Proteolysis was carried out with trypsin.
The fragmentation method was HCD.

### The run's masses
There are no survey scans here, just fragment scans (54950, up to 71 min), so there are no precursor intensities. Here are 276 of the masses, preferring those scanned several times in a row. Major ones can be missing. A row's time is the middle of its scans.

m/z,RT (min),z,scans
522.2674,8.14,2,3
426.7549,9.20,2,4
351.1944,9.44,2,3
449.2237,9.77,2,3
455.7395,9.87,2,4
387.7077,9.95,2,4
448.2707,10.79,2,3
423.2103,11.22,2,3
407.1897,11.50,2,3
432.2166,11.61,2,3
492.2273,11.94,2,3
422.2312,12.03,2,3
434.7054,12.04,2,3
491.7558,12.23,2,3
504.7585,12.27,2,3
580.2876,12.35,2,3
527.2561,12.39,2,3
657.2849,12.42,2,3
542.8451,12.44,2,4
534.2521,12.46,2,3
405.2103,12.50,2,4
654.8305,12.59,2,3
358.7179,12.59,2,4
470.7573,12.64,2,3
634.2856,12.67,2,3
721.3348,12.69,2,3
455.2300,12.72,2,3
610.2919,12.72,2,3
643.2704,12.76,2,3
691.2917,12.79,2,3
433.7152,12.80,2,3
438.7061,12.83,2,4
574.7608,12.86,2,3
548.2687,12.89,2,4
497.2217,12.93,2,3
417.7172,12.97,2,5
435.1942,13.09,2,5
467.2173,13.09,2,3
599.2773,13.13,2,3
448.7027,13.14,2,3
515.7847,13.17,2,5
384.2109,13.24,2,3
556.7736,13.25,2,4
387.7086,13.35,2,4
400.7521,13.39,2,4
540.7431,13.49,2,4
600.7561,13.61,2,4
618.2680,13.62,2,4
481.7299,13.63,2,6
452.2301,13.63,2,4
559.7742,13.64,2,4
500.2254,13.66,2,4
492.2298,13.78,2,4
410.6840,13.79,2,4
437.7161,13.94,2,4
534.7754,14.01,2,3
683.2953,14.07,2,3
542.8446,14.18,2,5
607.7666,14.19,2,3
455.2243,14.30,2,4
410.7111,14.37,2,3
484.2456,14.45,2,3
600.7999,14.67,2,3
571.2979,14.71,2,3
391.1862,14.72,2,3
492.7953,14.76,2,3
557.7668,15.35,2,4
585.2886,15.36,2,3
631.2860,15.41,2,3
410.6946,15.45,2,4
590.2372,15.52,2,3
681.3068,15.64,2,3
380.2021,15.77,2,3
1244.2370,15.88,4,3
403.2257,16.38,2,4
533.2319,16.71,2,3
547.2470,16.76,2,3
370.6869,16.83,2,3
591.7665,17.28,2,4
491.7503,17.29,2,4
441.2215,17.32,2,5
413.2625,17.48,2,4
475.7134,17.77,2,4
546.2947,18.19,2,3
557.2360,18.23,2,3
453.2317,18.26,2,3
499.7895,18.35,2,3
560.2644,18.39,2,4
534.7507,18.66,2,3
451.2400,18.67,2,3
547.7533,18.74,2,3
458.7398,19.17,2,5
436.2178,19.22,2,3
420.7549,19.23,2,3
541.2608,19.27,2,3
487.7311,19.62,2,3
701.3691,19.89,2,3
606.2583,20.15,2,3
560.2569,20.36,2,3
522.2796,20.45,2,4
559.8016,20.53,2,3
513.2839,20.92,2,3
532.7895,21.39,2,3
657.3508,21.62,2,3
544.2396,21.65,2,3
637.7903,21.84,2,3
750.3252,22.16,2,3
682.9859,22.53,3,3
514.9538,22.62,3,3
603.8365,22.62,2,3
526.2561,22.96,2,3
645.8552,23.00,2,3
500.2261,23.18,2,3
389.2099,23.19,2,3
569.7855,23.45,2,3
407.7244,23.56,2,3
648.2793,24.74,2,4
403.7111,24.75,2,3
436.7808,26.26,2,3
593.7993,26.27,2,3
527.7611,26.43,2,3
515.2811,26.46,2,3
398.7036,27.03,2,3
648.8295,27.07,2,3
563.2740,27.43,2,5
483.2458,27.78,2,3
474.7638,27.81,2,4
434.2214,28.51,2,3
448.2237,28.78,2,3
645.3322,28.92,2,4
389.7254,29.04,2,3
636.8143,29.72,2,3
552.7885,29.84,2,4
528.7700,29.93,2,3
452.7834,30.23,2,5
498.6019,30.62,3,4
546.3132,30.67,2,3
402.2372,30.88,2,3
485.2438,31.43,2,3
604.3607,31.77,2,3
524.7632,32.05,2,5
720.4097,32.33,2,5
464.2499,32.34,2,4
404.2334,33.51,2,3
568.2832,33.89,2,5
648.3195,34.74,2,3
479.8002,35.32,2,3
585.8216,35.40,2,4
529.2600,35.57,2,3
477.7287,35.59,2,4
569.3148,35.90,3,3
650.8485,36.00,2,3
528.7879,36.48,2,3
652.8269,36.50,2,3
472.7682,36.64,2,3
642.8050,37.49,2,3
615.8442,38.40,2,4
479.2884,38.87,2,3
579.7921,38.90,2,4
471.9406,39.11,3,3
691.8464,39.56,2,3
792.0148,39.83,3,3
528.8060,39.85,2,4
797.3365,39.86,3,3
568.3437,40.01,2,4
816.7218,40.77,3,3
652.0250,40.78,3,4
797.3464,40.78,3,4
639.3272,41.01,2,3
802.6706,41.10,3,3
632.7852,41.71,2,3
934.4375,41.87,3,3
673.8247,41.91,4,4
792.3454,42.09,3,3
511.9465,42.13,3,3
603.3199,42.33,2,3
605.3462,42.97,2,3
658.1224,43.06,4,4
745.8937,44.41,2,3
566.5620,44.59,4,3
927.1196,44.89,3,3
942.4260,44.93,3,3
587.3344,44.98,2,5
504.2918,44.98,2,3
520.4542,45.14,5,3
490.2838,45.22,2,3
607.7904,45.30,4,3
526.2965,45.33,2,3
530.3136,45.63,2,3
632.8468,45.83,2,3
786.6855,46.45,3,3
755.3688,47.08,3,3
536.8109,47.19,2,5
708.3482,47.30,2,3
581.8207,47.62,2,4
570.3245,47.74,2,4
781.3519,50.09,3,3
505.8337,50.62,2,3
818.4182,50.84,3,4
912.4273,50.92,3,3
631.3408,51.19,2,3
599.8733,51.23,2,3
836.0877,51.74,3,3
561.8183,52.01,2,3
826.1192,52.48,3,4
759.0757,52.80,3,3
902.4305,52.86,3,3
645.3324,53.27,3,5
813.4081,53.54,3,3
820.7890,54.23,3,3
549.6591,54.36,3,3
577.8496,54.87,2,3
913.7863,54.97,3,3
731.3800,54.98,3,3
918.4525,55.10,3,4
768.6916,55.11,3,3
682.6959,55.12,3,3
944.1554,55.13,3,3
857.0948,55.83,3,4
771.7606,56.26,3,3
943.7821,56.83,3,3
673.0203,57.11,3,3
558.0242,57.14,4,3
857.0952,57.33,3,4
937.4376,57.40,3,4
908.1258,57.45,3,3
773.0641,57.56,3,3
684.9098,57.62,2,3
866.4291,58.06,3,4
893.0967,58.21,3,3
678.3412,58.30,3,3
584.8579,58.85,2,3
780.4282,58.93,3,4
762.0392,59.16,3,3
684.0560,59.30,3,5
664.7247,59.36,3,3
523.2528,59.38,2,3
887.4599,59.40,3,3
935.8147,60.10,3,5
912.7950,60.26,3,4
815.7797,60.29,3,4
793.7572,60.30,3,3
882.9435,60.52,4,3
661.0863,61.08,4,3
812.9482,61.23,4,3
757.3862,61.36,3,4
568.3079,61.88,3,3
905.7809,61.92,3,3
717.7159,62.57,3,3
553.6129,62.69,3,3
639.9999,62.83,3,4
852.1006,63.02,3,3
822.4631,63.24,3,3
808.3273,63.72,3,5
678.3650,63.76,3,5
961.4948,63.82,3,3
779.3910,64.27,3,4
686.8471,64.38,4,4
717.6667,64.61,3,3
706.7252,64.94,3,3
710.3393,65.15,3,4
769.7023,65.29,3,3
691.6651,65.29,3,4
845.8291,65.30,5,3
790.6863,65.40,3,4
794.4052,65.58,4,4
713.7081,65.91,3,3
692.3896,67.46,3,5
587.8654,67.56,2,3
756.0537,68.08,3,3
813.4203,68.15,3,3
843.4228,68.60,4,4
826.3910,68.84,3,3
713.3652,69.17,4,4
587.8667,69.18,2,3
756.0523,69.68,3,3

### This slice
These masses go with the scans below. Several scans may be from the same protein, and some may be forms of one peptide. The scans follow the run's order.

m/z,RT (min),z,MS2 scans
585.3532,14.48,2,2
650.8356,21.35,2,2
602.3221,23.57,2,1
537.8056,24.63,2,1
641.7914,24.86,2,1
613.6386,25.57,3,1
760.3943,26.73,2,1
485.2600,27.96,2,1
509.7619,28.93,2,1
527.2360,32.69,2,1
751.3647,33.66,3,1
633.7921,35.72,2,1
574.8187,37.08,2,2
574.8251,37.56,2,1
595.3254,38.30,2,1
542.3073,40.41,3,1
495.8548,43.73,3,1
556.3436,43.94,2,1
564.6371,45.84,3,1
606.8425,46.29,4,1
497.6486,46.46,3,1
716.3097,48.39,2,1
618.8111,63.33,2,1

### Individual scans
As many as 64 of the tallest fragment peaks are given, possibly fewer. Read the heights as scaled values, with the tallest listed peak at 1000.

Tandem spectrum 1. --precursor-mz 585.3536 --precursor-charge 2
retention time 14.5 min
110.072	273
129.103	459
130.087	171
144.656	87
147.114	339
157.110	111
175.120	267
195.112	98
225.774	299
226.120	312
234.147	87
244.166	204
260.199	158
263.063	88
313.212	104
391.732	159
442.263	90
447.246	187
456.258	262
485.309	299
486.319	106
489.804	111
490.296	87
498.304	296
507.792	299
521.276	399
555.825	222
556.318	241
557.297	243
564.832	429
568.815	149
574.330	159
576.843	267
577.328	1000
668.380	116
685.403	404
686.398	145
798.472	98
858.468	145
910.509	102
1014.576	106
Fragment ions:
| m/z | ion |
|---|---|
| 129.103 | y1-H2O |
| 130.087 | y1-NH3 |
| 147.114 | y1 |
| 260.199 | y2 |
| 391.732 | b7²⁺ |
| 447.246 | b8-NH3²⁺ |
| 456.258 | b4 |
| 485.309 | y4 |
| 498.304 | y9-H2O²⁺ |
| 557.297 | b5 |
| 576.843 | parent-NH3²⁺ |
| 668.380 | b6-NH3 |
| 685.403 | b6 |
| 910.509 | b8 |
Shortlist:
1. RLGETKPQLK 0.95

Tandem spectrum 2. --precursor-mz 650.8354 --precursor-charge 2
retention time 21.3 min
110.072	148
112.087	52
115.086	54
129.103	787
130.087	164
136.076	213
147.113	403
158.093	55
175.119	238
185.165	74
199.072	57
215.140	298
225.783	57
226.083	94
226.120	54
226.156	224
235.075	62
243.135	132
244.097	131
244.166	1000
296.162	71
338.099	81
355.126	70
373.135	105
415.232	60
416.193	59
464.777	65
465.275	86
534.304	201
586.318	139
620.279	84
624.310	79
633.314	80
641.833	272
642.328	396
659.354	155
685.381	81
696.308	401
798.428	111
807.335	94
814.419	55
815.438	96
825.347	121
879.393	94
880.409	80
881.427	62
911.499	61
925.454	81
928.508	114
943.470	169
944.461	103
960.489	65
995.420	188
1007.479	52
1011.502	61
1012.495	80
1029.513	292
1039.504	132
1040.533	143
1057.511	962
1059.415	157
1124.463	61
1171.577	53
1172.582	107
Fragment ions:
| m/z | ion |
|---|---|
| 112.087 | Imm-R-NH3 |
| 129.103 | y1-H2O |
| 130.087 | y1-NH3 |
| 147.113 | y1 |
| 215.140 | internal EI-CO |
| 226.083 | b2-H2O |
| 226.156 | y2-H2O |
| 243.135 | internal EI |
| 244.097 | b2 |
| 244.166 | y2 |
| 355.126 | b3-H2O |
| 373.135 | b3 |
| 415.232 | y4 |
| 416.193 | internal PFGN |
| 464.777 | y8²⁺ |
| 586.318 | y10²⁺ |
| 624.310 | b5-H2O |
| 641.833 | parent-H2O²⁺ |
| 642.328 | b5 |
| 659.354 | y6 |
| 798.428 | y7-NH3 |
| 911.499 | y8-NH3 |
| 925.454 | b8-H2O |
| 943.470 | b8 |
| 1029.513 | a9 |
| 1039.504 | b9-H2O |
| 1057.511 | b9 |
Shortlist:
1. ENEIRPFGNPK 0.99

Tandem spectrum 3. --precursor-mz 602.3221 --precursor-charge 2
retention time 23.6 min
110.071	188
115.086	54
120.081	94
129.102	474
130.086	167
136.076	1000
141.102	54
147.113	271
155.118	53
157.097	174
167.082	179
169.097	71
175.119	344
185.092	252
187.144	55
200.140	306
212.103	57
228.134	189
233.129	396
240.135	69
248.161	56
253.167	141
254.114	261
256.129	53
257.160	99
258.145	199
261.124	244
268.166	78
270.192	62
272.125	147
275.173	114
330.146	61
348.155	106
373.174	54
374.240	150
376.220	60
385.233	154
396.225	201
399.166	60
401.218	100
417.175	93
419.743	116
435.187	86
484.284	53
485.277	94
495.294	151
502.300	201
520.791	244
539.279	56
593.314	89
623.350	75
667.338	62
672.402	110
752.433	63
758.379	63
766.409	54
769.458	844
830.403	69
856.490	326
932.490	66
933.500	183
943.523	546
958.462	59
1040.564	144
Fragment ions:
| m/z | ion |
|---|---|
| 129.102 | y1-H2O |
| 130.086 | y1-NH3 |
| 136.076 | Imm-Y |
| 141.102 | internal PA-CO |
| 147.113 | y1 |
| 157.097 | internal PS-CO |
| 167.082 | internal PS-H2O |
| 169.097 | internal PA |
| 185.092 | internal PS |
| 200.140 | internal VQ-CO |
| 228.134 | internal VQ |
| 233.129 | a2 |
| 254.114 | internal PSS-H2O |
| 256.129 | internal SPA |
| 257.160 | y2-H2O |
| 258.145 | y2-NH3 |
| 261.124 | b2 |
| 268.166 | internal PAV |
| 272.125 | internal PSS |
| 275.173 | y2 |
| 330.146 | b3-H2O |
| 348.155 | b3 |
| 374.240 | y3 |
| 385.233 | y7²⁺ |
| 396.225 | internal PAVQ |
| 417.175 | b4-H2O |
| 419.743 | y8-H2O²⁺ |
| 435.187 | b4 |
| 485.277 | y4-NH3 |
| 495.294 | internal PAVQV |
| 502.300 | y4 |
| 520.791 | y10²⁺ |
| 593.314 | parent-H2O²⁺ |
| 623.350 | internal PAVQVQ |
| 672.402 | y6 |
| 752.433 | y7-NH3 |
| 769.458 | y7 |
| 830.403 | b8 |
| 856.490 | y8 |
| 943.523 | y9 |
Shortlist:
1. YPSSPAVQVQK 0.99

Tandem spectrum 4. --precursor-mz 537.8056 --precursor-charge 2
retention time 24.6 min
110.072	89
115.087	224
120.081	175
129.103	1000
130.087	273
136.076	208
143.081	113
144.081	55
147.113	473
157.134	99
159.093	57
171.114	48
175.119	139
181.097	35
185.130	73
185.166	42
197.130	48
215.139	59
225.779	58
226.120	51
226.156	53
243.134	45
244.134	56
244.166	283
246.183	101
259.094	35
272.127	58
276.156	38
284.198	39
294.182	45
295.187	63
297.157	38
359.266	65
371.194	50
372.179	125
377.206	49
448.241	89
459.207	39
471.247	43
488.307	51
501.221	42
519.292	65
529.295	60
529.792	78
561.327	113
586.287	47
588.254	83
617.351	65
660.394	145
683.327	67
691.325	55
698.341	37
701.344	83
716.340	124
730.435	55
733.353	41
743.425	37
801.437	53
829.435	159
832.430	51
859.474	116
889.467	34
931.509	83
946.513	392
Fragment ions:
| m/z | ion |
|---|---|
| 129.103 | y1-H2O |
| 130.087 | y1-NH3 |
| 147.113 | y1 |
| 246.183 | y2 |
| 359.266 | y3 |
| 372.179 | internal EIE |
| 459.207 | internal SEIE |
| 471.247 | internal EELV |
| 488.307 | y4 |
| 501.221 | internal EIEE |
| 529.295 | parent-NH3²⁺ |
| 529.792 | parent-NH3²⁺ M+1 |
| 617.351 | y5 |
| 698.341 | b6-H2O |
| 716.340 | b6 |
| 730.435 | y6 |
| 801.437 | a7 |
| 829.435 | b7 |
| 859.474 | y7 |
| 946.513 | y8 |
Shortlist:
1. KSEIEELVK 0.99

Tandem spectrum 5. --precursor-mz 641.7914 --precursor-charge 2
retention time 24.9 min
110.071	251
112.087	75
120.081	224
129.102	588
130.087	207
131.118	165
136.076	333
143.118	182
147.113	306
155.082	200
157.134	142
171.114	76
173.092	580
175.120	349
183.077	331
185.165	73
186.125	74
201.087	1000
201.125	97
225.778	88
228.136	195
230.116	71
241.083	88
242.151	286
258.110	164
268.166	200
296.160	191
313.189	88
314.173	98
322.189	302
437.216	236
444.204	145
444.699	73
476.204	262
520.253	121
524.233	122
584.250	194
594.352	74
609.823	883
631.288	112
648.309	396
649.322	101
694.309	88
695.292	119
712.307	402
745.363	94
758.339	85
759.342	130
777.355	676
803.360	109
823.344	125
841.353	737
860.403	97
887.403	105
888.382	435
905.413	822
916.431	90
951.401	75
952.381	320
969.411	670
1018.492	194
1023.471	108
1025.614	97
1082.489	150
Fragment ions:
| m/z | ion |
|---|---|
| 112.087 | Imm-R-NH3 |
| 120.081 | Imm-F |
| 173.092 | a2 |
| 183.077 | b2-H2O |
| 201.087 | b2 |
| 296.160 | b3-H2O |
| 313.189 | internal AIQ |
| 314.173 | b3 |
| 322.189 | y2 |
| 437.216 | y3 |
| 476.204 | y7-H2O²⁺ |
| 520.253 | y4-CH4SO |
| 584.250 | y4 |
| 648.309 | y5-CH4SO |
| 694.309 | y5-H2O |
| 695.292 | y5-NH3 |
| 712.307 | y5 |
| 777.355 | y6-CH4SO |
| 823.344 | y6-H2O |
| 841.353 | y6 |
| 905.413 | y7-CH4SO |
| 951.401 | y7-H2O |
| 952.381 | y7-NH3 |
| 969.411 | y7 |
| 1018.492 | y8-CH4SO |
| 1082.489 | y8 |
Shortlist:
1. EAIQEQM[Oxidation]DRF 0.99

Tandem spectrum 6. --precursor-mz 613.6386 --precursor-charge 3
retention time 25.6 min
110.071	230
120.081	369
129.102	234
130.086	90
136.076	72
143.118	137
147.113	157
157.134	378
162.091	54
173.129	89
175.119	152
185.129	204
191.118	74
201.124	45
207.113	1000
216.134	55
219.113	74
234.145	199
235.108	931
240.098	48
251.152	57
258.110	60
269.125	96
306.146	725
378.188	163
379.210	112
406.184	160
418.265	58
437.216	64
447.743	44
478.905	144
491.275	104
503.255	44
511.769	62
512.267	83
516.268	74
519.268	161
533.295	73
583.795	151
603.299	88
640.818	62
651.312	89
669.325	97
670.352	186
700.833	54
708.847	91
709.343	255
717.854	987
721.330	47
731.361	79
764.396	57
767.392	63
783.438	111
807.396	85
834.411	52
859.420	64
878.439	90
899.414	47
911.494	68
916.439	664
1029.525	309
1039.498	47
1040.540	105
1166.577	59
Fragment ions:
| m/z | ion |
|---|---|
| 110.071 | Imm-H |
| 120.081 | Imm-F |
| 175.119 | y1 |
| 191.118 | internal FA-CO |
| 207.113 | a2 |
| 219.113 | internal FA |
| 235.108 | b2 |
| 251.152 | internal HL |
| 269.125 | internal PGN |
| 306.146 | b3 |
| 379.210 | y3 |
| 406.184 | internal PGNH |
| 516.268 | y4 |
| 519.268 | internal PGNHL |
| 583.795 | y10²⁺ |
| 603.299 | y5 |
| 640.818 | y11²⁺ |
| 669.325 | y12²⁺ |
| 708.847 | y13-H2O²⁺ |
| 709.343 | y13-NH3²⁺ |
| 717.854 | y13²⁺ |
| 731.361 | y6 |
| 767.392 | y14²⁺ |
| 859.420 | y7 |
| 899.414 | y8-NH3 |
| 916.439 | y8 |
| 1029.525 | y9 |
| 1166.577 | y10 |
Shortlist:
1. SFAVPGNHLGQQSHGFR 0.99
Probably mixed in: ALEQLHDAISK (2+, m/z 612.83): y1 147.113, b2 185.129, y2 234.145, y4 418.265, y5 533.295, y6 670.352, y7 783.438, b7 807.396, b8 878.439, y8 911.494, y9 1040.540

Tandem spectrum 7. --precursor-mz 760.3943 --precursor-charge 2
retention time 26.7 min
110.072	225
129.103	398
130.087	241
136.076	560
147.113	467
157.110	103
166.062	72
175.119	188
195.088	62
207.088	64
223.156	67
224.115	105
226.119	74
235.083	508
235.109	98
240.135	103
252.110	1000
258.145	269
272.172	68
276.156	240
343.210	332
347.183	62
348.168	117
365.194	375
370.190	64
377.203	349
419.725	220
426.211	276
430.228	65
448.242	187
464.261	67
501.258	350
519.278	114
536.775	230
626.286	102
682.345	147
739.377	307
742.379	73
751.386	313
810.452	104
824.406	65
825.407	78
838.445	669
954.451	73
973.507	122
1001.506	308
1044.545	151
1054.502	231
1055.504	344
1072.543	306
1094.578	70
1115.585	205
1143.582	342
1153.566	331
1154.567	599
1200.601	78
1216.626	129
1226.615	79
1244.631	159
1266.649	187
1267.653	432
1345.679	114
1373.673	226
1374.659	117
Fragment ions:
| m/z | ion |
|---|---|
| 129.103 | y1-H2O |
| 130.087 | y1-NH3 |
| 136.076 | Imm-Y |
| 147.113 | y1 |
| 235.109 | internal YA |
| 258.145 | y2-H2O |
| 276.156 | y2 |
| 370.190 | b7²⁺ |
| 377.203 | y3 |
| 419.725 | b8²⁺ |
| 426.211 | b4 |
| 430.228 | y4-H2O |
| 448.242 | y4 |
| 501.258 | b9²⁺ |
| 519.278 | y5 |
| 536.775 | b10²⁺ |
| 626.286 | b6 |
| 682.345 | y6 |
| 739.377 | b7 |
| 751.386 | parent-H2O²⁺ |
| 810.452 | a8 |
| 838.445 | b8 |
| 973.507 | a9 |
| 1001.506 | b9 |
| 1044.545 | a10 |
| 1072.543 | b10 |
| 1094.578 | y10 |
| 1115.585 | a11 |
| 1143.582 | b11 |
| 1226.615 | b12-H2O |
| 1244.631 | b12 |
| 1345.679 | y13-H2O |
| 1373.673 | b13 |
Shortlist:
1. RPGDAEIVYAATEK 0.99

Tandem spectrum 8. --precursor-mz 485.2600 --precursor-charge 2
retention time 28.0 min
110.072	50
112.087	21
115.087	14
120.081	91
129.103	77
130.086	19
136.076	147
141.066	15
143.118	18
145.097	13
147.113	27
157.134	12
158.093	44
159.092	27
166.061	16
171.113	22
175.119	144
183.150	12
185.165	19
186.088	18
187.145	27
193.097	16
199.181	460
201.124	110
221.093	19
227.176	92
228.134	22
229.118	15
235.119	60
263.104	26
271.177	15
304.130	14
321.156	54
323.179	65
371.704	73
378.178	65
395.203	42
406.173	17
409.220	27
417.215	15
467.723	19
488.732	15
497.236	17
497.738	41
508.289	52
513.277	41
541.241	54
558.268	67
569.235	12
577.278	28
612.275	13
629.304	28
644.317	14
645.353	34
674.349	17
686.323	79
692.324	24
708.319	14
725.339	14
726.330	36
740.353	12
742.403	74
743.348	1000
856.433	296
Fragment ions:
| m/z | ion |
|---|---|
| 112.087 | Imm-R-NH3 |
| 136.076 | Imm-Y |
| 143.118 | internal LG-CO |
| 158.093 | y1-NH3 |
| 171.113 | internal LG |
| 175.119 | y1 |
| 186.088 | internal GGA |
| 193.097 | internal YG-CO |
| 199.181 | a2 |
| 221.093 | internal YG |
| 227.176 | b2 |
| 228.134 | internal LGG |
| 321.156 | y2-NH3 |
| 378.178 | y3-NH3 |
| 395.203 | y3 |
| 541.241 | y4-NH3 |
| 558.268 | y4 |
| 612.275 | y5-NH3 |
| 629.304 | y5 |
| 686.323 | y6 |
| 743.348 | y7 |
| 856.433 | y8 |
Shortlist:
1. ILGGAYGYR 0.99

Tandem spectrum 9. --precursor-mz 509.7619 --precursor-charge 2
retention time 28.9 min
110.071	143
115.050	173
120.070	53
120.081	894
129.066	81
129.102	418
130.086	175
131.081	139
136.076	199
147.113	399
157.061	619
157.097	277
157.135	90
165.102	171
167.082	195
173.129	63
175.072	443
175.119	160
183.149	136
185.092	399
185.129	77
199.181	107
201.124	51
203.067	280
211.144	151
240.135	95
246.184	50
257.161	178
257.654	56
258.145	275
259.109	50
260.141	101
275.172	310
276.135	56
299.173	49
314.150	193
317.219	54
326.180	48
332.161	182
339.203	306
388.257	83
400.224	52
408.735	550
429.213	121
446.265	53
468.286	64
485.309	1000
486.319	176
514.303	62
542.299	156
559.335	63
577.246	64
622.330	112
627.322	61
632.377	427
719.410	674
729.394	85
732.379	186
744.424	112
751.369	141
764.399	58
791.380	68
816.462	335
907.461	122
Fragment ions:
| m/z | ion |
|---|---|
| 120.081 | Imm-F |
| 129.102 | y1-H2O |
| 130.086 | y1-NH3 |
| 147.113 | y1 |
| 157.097 | internal PS-CO |
| 167.082 | internal PS-H2O |
| 175.072 | a2 |
| 183.149 | internal PI-CO |
| 185.092 | internal PS |
| 203.067 | b2 |
| 211.144 | internal PI |
| 257.161 | y2-H2O |
| 258.145 | y2-NH3 |
| 275.172 | y2 |
| 314.150 | internal PSF-H2O |
| 332.161 | internal PSF |
| 339.203 | internal PIQ |
| 388.257 | y3 |
| 400.224 | y7-NH3²⁺ |
| 408.735 | y7²⁺ |
| 429.213 | internal PSFP |
| 468.286 | y4-NH3 |
| 485.309 | y4 |
| 542.299 | internal PSFPI |
| 632.377 | y5 |
| 719.410 | y6 |
| 816.462 | y7 |
Shortlist:
1. SDPSFPIQK 0.99

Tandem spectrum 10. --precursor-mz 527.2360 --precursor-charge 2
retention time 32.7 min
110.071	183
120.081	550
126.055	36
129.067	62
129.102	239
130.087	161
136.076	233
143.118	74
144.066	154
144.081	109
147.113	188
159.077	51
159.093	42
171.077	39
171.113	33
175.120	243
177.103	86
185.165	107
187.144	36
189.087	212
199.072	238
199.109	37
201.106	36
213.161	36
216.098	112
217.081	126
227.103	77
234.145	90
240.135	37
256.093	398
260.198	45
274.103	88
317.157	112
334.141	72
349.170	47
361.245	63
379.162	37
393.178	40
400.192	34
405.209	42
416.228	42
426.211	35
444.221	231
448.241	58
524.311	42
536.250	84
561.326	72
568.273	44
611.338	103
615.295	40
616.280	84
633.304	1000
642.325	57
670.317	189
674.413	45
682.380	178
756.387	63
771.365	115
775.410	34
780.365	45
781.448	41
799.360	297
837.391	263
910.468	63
Fragment ions:
| m/z | ion |
|---|---|
| 120.081 | Imm-F |
| 159.077 | internal TG |
| 175.120 | y1 |
| 189.087 | a2 |
| 199.072 | b2-H2O |
| 217.081 | b2 |
| 256.093 | b3-H2O |
| 274.103 | b3 |
| 317.157 | y5²⁺ |
| 405.209 | y3 |
| 536.250 | y4 |
| 615.295 | y5-H2O |
| 616.280 | y5-NH3 |
| 633.304 | y5 |
| 780.365 | y6 |
| 837.391 | y7 |
Shortlist:
1. DTGFPMTER 0.99

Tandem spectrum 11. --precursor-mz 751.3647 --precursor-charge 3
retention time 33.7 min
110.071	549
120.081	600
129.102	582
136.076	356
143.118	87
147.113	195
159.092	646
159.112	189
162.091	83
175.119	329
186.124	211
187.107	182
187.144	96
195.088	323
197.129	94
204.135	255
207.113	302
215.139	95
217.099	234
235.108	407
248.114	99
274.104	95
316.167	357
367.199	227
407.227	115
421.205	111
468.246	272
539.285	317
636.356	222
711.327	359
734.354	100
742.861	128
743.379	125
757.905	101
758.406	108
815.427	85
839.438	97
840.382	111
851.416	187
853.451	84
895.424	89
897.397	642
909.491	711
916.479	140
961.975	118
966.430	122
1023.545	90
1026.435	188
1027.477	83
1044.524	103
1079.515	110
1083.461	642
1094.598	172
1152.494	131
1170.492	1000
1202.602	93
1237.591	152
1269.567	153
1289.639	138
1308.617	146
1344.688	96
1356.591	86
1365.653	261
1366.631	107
Fragment ions:
| m/z | ion |
|---|---|
| 110.071 | Imm-H |
| 136.076 | Imm-Y |
| 159.092 | Imm-W |
| 175.119 | y1 |
| 539.285 | y10-NH3²⁺ |
| 757.905 | y14²⁺ |
| 758.406 | y14²⁺ M+1 |
| 839.438 | y15²⁺ |
| 909.491 | y8 |
| 1094.598 | y10 |
| 1344.688 | y12 |
Shortlist:
1. SGWDEYGISYGKPTSNVHVR 0.90
Probably mixed in: FSVSGEGEGDATYGK (2+, m/z 752.33): y1 147.113, y2 204.135, b2 235.108, y3 367.199, b4 421.205, y4 468.246, y7 711.327, y9 897.397, y10 1026.435, y11 1083.461, y12 1170.492, y14 1356.591

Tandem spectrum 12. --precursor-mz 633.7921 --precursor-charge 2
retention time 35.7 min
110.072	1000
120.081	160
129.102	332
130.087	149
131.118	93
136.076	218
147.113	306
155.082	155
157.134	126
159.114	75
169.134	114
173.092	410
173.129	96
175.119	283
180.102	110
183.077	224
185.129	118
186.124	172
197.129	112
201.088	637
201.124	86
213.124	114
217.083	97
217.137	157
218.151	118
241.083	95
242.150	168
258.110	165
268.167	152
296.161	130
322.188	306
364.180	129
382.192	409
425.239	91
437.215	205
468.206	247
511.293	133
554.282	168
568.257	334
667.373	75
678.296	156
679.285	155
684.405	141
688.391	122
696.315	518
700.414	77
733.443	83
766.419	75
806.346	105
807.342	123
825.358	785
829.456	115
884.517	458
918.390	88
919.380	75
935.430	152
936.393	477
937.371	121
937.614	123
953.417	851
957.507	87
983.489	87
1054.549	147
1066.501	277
Compared with scan 5, this peptide measures about 16.00 Da lighter. The peaks in common include that scan's b2, y2 and y3. Moved by the same mass: that scan's y4 to 568.257, y5 to 696.315, y6 to 825.358, y7 to 953.417, y8 to 1066.501.
Fragment ions:
| m/z | ion |
|---|---|
| 120.081 | Imm-F |
| 157.134 | internal AI-CO |
| 173.092 | a2 |
| 183.077 | b2-H2O |
| 185.129 | internal AI |
| 201.088 | b2 |
| 242.150 | internal IQ |
| 258.110 | internal QE |
| 296.161 | b3-H2O |
| 322.188 | y2 |
| 437.215 | y3 |
| 468.206 | y7-H2O²⁺ |
| 568.257 | y4 |
| 679.285 | y5-NH3 |
| 696.315 | y5 |
| 807.342 | y6-H2O |
| 825.358 | y6 |
| 936.393 | y7-NH3 |
| 953.417 | y7 |
| 1066.501 | y8 |
Shortlist:
1. EAIQEQMDRF 0.99

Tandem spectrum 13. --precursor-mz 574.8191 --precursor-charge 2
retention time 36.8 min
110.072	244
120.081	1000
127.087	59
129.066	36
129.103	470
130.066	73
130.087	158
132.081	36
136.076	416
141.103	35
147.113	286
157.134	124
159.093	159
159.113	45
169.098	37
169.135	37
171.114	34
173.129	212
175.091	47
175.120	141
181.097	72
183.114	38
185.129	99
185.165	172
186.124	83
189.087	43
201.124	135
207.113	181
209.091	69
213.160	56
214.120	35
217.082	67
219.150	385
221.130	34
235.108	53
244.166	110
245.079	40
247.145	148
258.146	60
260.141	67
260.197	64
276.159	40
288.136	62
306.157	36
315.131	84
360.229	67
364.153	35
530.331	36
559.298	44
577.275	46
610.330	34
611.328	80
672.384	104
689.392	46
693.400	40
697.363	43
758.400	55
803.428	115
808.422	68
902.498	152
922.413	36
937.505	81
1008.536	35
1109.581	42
Fragment ions:
| m/z | ion |
|---|---|
| 120.081 | Imm-F |
| 129.103 | y1-H2O |
| 130.087 | y1-NH3 |
| 147.113 | y1 |
| 219.150 | a2 |
| 247.145 | b2 |
| 360.229 | y3 |
| 689.392 | y6 |
| 803.428 | y7 |
| 902.498 | y8 |
Shortlist:
1. FVVNDTINVK 0.85
2. another sequence or form 0.15

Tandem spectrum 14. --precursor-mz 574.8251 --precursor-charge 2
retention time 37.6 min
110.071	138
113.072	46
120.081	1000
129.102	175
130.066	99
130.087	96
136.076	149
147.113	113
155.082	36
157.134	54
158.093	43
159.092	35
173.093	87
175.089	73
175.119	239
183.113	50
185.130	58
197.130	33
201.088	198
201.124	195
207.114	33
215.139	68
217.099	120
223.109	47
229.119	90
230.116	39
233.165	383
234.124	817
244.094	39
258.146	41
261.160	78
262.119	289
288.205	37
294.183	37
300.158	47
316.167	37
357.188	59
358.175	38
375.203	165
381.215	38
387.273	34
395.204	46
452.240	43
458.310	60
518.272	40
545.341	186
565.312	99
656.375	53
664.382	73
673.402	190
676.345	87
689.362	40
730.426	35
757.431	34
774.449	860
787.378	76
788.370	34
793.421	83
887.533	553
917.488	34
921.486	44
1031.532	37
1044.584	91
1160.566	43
Fragment ions:
| m/z | ion |
|---|---|
| 120.081 | Imm-F |
| 158.093 | y1-NH3 |
| 175.119 | y1 |
| 197.130 | internal IT-H2O |
| 215.139 | internal IT |
| 230.116 | internal TQ |
| 234.124 | a2 |
| 258.146 | internal SAV |
| 262.119 | b2 |
| 288.205 | y2 |
| 358.175 | b3-NH3 |
| 375.203 | b3 |
| 387.273 | y3 |
| 458.310 | y4 |
| 545.341 | y5 |
| 656.375 | y6-NH3 |
| 673.402 | y6 |
| 774.449 | y7 |
| 887.533 | y8 |
Shortlist:
1. NFITQSAVIR 0.99
Probably mixed in: FIAEVENLQGTHSFK (3+, m/z 573.96): y1 147.113, b2 261.160, y2 294.183, y3 381.215, y4 518.272, y6 676.345, y8 917.488, y9 1031.532, y10 1160.566

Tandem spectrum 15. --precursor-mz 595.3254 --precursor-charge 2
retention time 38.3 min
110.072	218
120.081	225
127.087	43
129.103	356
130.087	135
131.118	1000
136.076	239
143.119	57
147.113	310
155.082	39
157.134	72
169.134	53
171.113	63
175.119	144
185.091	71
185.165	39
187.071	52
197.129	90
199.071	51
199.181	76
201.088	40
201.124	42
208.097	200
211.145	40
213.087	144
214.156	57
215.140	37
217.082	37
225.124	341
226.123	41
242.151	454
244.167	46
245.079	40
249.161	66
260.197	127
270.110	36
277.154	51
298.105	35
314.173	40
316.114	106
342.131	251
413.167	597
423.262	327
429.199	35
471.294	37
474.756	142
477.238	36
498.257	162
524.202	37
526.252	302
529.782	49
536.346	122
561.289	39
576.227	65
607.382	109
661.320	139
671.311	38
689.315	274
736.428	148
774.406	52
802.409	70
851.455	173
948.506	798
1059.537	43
Fragment ions:
| m/z | ion |
|---|---|
| 129.103 | y1-H2O |
| 130.087 | y1-NH3 |
| 136.076 | Imm-Y |
| 147.113 | y1 |
| 214.156 | a2 |
| 225.124 | b2-NH3 |
| 242.151 | b2 |
| 260.197 | y2 |
| 298.105 | internal DEA-H2O |
| 314.173 | internal EAI |
| 316.114 | internal DEA |
| 342.131 | internal PDE |
| 413.167 | internal PDEA |
| 423.262 | y3 |
| 429.199 | internal DEAI |
| 474.756 | y8²⁺ |
| 477.238 | internal EAIY |
| 526.252 | internal PDEAI |
| 529.782 | y9-H2O²⁺ |
| 536.346 | y4 |
| 607.382 | y5 |
| 689.315 | internal PDEAIY |
| 736.428 | y6 |
| 851.455 | y7 |
| 948.506 | y8 |
| 1059.537 | y9-NH3 |
Shortlist:
1. LQPDEAIYLK 0.99

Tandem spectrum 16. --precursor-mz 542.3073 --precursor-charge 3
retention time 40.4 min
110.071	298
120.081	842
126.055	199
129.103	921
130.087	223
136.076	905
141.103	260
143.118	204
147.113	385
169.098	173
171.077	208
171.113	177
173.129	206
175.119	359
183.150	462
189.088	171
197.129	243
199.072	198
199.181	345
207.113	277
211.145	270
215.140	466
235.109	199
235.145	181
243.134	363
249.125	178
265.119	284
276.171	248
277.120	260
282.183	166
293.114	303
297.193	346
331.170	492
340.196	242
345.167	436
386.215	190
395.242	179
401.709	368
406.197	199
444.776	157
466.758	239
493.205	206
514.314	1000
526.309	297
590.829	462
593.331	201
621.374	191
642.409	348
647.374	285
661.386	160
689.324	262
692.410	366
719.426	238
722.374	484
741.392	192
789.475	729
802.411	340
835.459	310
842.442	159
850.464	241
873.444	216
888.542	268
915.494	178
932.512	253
Fragment ions:
| m/z | ion |
|---|---|
| 120.081 | Imm-F |
| 129.103 | y1-H2O |
| 130.087 | y1-NH3 |
| 136.076 | Imm-Y |
| 147.113 | y1 |
| 189.088 | a2 |
| 199.072 | b2-H2O |
| 395.242 | y6²⁺ |
| 406.197 | internal IEY |
| 444.776 | y7²⁺ |
| 514.314 | y4 |
| 526.309 | y8²⁺ |
| 590.829 | y9²⁺ |
| 642.409 | y5 |
| 647.374 | y10²⁺ |
| 789.475 | y6 |
| 888.542 | y7 |
Shortlist:
1. ESLIEYVFKPNRK with an M+2 precursor 0.90

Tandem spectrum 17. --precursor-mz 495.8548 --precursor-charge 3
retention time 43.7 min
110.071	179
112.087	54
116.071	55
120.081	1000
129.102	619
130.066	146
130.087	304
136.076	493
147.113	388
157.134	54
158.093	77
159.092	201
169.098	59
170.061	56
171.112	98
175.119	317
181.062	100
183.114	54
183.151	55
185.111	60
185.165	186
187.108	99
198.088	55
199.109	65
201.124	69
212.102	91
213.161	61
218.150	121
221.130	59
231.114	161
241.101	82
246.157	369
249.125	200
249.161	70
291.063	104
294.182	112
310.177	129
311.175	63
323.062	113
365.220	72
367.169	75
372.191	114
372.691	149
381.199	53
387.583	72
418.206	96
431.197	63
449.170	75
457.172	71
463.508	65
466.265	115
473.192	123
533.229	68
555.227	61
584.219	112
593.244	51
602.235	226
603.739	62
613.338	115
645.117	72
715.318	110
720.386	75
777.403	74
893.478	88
Fragment ions:
| m/z | ion |
|---|---|
| 120.081 | Imm-F |
| 129.102 | y1-H2O |
| 130.087 | y1-NH3 |
| 147.113 | y1 |
| 183.114 | y3²⁺ |
| 198.088 | b2-CH4SO |
| 201.124 | y2-NH3 |
| 218.150 | y2 |
| 365.220 | y3 |
| 466.265 | y4 |
| 555.227 | y9²⁺ |
| 603.739 | y10-H2O²⁺ |
| 613.338 | y5 |
| 645.117 | b5 |
Shortlist:
1. NM[Oxidation]DDDEVFTFAK, carrying a calcium ion in place of two protons (+37.947 Da) at an undetermined site 0.90

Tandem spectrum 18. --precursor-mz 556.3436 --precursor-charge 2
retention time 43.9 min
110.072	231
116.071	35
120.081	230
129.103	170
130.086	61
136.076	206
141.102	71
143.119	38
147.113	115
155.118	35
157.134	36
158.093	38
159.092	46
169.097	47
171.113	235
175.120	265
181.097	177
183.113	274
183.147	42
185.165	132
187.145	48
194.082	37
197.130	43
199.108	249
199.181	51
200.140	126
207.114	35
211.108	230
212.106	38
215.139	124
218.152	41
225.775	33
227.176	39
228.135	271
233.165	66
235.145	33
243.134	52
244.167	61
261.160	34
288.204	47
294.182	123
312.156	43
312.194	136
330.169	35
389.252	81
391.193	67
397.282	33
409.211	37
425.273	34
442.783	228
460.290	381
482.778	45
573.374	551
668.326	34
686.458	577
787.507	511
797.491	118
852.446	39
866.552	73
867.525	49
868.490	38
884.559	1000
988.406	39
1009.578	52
Fragment ions:
| m/z | ion |
|---|---|
| 158.093 | y1-NH3 |
| 171.113 | internal PT-CO |
| 175.120 | y1 |
| 181.097 | internal PT-H2O |
| 187.145 | internal TL-CO |
| 197.130 | internal TL-H2O |
| 199.108 | internal PT |
| 199.181 | internal LI-CO |
| 200.140 | a2 |
| 211.108 | b2-NH3 |
| 215.139 | internal TL |
| 227.176 | internal LI |
| 228.135 | b2 |
| 288.204 | y2 |
| 294.182 | internal PTL-H2O |
| 312.194 | internal PTL |
| 389.252 | y3 |
| 409.211 | b4-NH3 |
| 442.783 | y8²⁺ |
| 460.290 | y4 |
| 573.374 | y5 |
| 686.458 | y6 |
| 787.507 | y7 |
| 866.552 | y8-H2O |
| 867.525 | y8-NH3 |
| 884.559 | y8 |
Shortlist:
1. LNPTLIATIR 0.50
2. LNPTLIATLR 0.50

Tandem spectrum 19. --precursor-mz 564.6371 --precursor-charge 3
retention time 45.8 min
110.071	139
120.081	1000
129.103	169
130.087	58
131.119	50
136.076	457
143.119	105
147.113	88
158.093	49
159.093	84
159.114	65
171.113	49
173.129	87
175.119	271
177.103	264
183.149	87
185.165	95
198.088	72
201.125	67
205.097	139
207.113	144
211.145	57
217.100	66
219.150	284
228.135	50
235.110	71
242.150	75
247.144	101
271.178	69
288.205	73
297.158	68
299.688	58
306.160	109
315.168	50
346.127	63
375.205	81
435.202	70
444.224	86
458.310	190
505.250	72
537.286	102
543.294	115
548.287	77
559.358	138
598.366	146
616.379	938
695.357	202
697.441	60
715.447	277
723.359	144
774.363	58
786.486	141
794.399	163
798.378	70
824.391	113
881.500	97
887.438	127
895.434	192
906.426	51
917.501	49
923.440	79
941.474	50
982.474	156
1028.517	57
Fragment ions:
| m/z | ion |
|---|---|
| 120.081 | Imm-F |
| 143.119 | internal AV-CO |
| 158.093 | y1-NH3 |
| 171.113 | internal AV |
| 175.119 | y1 |
| 219.150 | a2 |
| 228.135 | internal VQ |
| 247.144 | b2 |
| 271.178 | y2-NH3 |
| 288.205 | y2 |
| 297.158 | internal VQS-H2O |
| 299.688 | y6-H2O²⁺ |
| 315.168 | internal VQS |
| 346.127 | internal SEE |
| 375.205 | b3 |
| 444.224 | b4-H2O |
| 458.310 | y4 |
| 543.294 | b5-H2O |
| 559.358 | y5 |
| 598.366 | y6-H2O |
| 616.379 | y6 |
| 697.441 | y7-H2O |
| 715.447 | y7 |
| 786.486 | y8 |
| 906.426 | b8 |
Shortlist:
1. FVQSVSEEAVGTGLIR 0.99

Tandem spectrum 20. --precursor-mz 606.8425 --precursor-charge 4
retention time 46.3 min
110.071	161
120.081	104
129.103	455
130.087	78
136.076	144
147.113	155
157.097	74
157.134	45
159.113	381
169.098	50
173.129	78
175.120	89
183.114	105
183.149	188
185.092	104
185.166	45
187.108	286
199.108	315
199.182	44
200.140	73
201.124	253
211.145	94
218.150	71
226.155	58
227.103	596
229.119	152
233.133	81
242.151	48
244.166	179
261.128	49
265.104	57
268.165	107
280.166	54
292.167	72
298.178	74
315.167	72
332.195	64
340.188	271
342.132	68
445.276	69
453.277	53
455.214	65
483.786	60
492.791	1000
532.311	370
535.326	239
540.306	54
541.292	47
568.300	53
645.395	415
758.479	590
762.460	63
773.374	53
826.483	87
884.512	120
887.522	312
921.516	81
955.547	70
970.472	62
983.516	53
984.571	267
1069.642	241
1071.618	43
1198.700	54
Fragment ions:
| m/z | ion |
|---|---|
| 129.103 | y1-H2O |
| 130.087 | y1-NH3 |
| 136.076 | Imm-Y |
| 147.113 | y1 |
| 159.113 | a2 |
| 169.098 | b2-H2O |
| 187.108 | b2 |
| 226.155 | y2-H2O |
| 244.166 | y2 |
| 268.165 | y4²⁺ |
| 280.166 | internal SPL-H2O |
| 298.178 | internal SPL |
| 315.167 | internal DAK |
| 535.326 | y4 |
| 540.306 | internal PLSLE |
| 762.460 | y6 |
| 921.516 | y16²⁺ |
| 1069.642 | y9 |
Shortlist:
1. VSVSPLSLEDAKEPPLNIYKPK 0.90

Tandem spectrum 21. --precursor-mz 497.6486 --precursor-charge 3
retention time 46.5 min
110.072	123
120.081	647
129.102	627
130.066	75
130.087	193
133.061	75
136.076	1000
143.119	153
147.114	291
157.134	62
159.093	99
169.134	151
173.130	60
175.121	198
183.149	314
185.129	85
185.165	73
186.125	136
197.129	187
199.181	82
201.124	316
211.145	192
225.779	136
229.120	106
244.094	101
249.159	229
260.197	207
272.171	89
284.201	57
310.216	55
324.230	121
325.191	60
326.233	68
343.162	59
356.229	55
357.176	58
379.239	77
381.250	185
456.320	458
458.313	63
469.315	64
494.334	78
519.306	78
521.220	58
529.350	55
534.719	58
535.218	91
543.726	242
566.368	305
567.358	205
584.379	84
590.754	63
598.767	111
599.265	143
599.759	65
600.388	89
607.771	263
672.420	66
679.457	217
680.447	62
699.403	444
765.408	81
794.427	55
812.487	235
Fragment ions:
| m/z | ion |
|---|---|
| 129.102 | y1-H2O |
| 130.087 | y1-NH3 |
| 147.114 | y1 |
| 186.125 | b2 |
| 260.197 | y2 |
| 310.216 | internal PVL |
| 324.230 | internal PIL |
| 325.191 | internal QPV |
| 357.176 | internal IDQ |
| 379.239 | b4-NH3 |
| 381.250 | internal PILG |
| 456.320 | y4 |
| 494.334 | internal PILGI |
| 566.368 | b6 |
| 567.358 | y5-NH3 |
| 584.379 | y5 |
| 679.457 | b7 |
| 699.403 | y6 |
| 812.487 | y7 |
Shortlist:
1. GKPILGIIDQPVLK 0.99

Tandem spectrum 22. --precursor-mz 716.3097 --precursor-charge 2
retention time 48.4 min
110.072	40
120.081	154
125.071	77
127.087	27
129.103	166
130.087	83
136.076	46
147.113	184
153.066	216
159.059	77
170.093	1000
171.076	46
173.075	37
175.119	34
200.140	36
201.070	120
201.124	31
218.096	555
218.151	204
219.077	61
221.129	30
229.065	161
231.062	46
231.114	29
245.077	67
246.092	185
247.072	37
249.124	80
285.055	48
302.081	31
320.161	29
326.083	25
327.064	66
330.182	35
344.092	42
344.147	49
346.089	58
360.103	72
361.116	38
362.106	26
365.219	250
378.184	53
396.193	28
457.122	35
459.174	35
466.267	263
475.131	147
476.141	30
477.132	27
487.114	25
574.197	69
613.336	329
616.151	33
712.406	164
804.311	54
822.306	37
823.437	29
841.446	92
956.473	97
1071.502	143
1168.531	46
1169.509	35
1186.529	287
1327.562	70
Compared with scan 17, the neutral mass is about 53.94 Da lighter. Recurring here: scan 17's y1, y2, y3, y4 and y5.
Fragment ions:
| m/z | ion |
|---|---|
| 120.081 | Imm-F |
| 129.103 | y1-H2O |
| 130.087 | y1-NH3 |
| 147.113 | y1 |
| 200.140 | y2-H2O |
| 201.124 | y2-NH3 |
| 218.096 | a2 |
| 218.151 | y2 |
| 221.129 | internal FT-CO |
| 229.065 | b2-NH3 |
| 231.062 | internal DD |
| 231.114 | internal FT-H2O |
| 245.077 | internal DE |
| 246.092 | b2 |
| 249.124 | internal FT |
| 320.161 | internal TFA |
| 344.092 | b3-NH3 |
| 344.147 | internal DEV |
| 346.089 | internal DDD |
| 360.103 | internal DDE |
| 361.116 | b3 |
| 362.106 | internal MDD |
| 365.219 | y3 |
| 378.184 | internal FTF-H2O |
| 396.193 | internal FTF |
| 459.174 | internal DDEV |
| 466.267 | y4 |
| 475.131 | internal DDDE |
| 476.141 | b4 |
| 477.132 | internal MDDD |
| 613.336 | y5 |
| 712.406 | y6 |
| 823.437 | y7-H2O |
| 841.446 | y7 |
| 956.473 | y8 |
| 1071.502 | y9 |
| 1169.509 | y10-NH3 |
| 1186.529 | y10 |
Shortlist:
1. NMDDDEVFTFAK 0.99

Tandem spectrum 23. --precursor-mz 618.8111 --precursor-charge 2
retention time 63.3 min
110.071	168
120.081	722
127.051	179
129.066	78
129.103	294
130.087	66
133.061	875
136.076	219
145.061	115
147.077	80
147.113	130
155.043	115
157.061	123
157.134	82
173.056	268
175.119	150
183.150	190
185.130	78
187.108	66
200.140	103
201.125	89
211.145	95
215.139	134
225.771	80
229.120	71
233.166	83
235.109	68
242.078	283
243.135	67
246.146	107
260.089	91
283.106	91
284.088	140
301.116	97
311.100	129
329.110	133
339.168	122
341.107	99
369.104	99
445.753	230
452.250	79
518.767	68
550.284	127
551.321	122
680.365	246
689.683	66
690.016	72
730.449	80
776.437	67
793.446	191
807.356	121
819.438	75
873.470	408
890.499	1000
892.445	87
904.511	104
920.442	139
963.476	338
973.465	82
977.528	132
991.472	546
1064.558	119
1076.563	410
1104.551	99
Fragment ions:
| m/z | ion |
|---|---|
| 145.061 | a2 |
| 155.043 | b2-H2O |
| 173.056 | b2 |
| 175.119 | y1 |
| 242.078 | b3-H2O |
| 260.089 | b3 |
| 329.110 | b4-H2O |
| 445.753 | y8²⁺ |
| 873.470 | y8-NH3 |
| 890.499 | y8 |
| 977.528 | y9 |
| 1064.558 | y10 |
| 1104.551 | y11-NH3 |
Shortlist:
1. DGSSVSSSIELR 0.40
2. another sequence or form 0.60

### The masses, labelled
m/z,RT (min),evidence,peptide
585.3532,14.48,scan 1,RLGETKPQLK
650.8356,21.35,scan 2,ENEIRPFGNPK
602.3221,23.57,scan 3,YPSSPAVQVQK
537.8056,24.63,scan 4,KSEIEELVK
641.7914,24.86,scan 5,EAIQEQM[Oxidation]DRF
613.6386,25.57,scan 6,SFAVPGNHLGQQSHGFR
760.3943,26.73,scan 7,RPGDAEIVYAATEK
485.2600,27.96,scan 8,ILGGAYGYR
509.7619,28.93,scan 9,SDPSFPIQK
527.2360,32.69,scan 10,DTGFPMTER
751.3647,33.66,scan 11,SGWDEYGISYGKPTSNVHVR
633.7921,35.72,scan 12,EAIQEQMDRF
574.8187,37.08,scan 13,FVVNDTINVK
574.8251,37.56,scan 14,NFITQSAVIR
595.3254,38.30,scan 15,LQPDEAIYLK
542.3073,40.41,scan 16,ESLIEYVFKPNRK with an M+2 precursor
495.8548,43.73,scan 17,"NM[Oxidation]DDDEVFTFAK, carrying a calcium ion in place of two protons (+37.947 Da) at an undetermined site"
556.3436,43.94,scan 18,LNPTLIATIR (I or L uncertain)
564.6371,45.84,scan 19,FVQSVSEEAVGTGLIR
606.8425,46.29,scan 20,VSVSPLSLEDAKEPPLNIYKPK
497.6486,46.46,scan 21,GKPILGIIDQPVLK
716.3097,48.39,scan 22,NMDDDEVFTFAK
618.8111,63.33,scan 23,DGSSVSSSIELR (only a guess)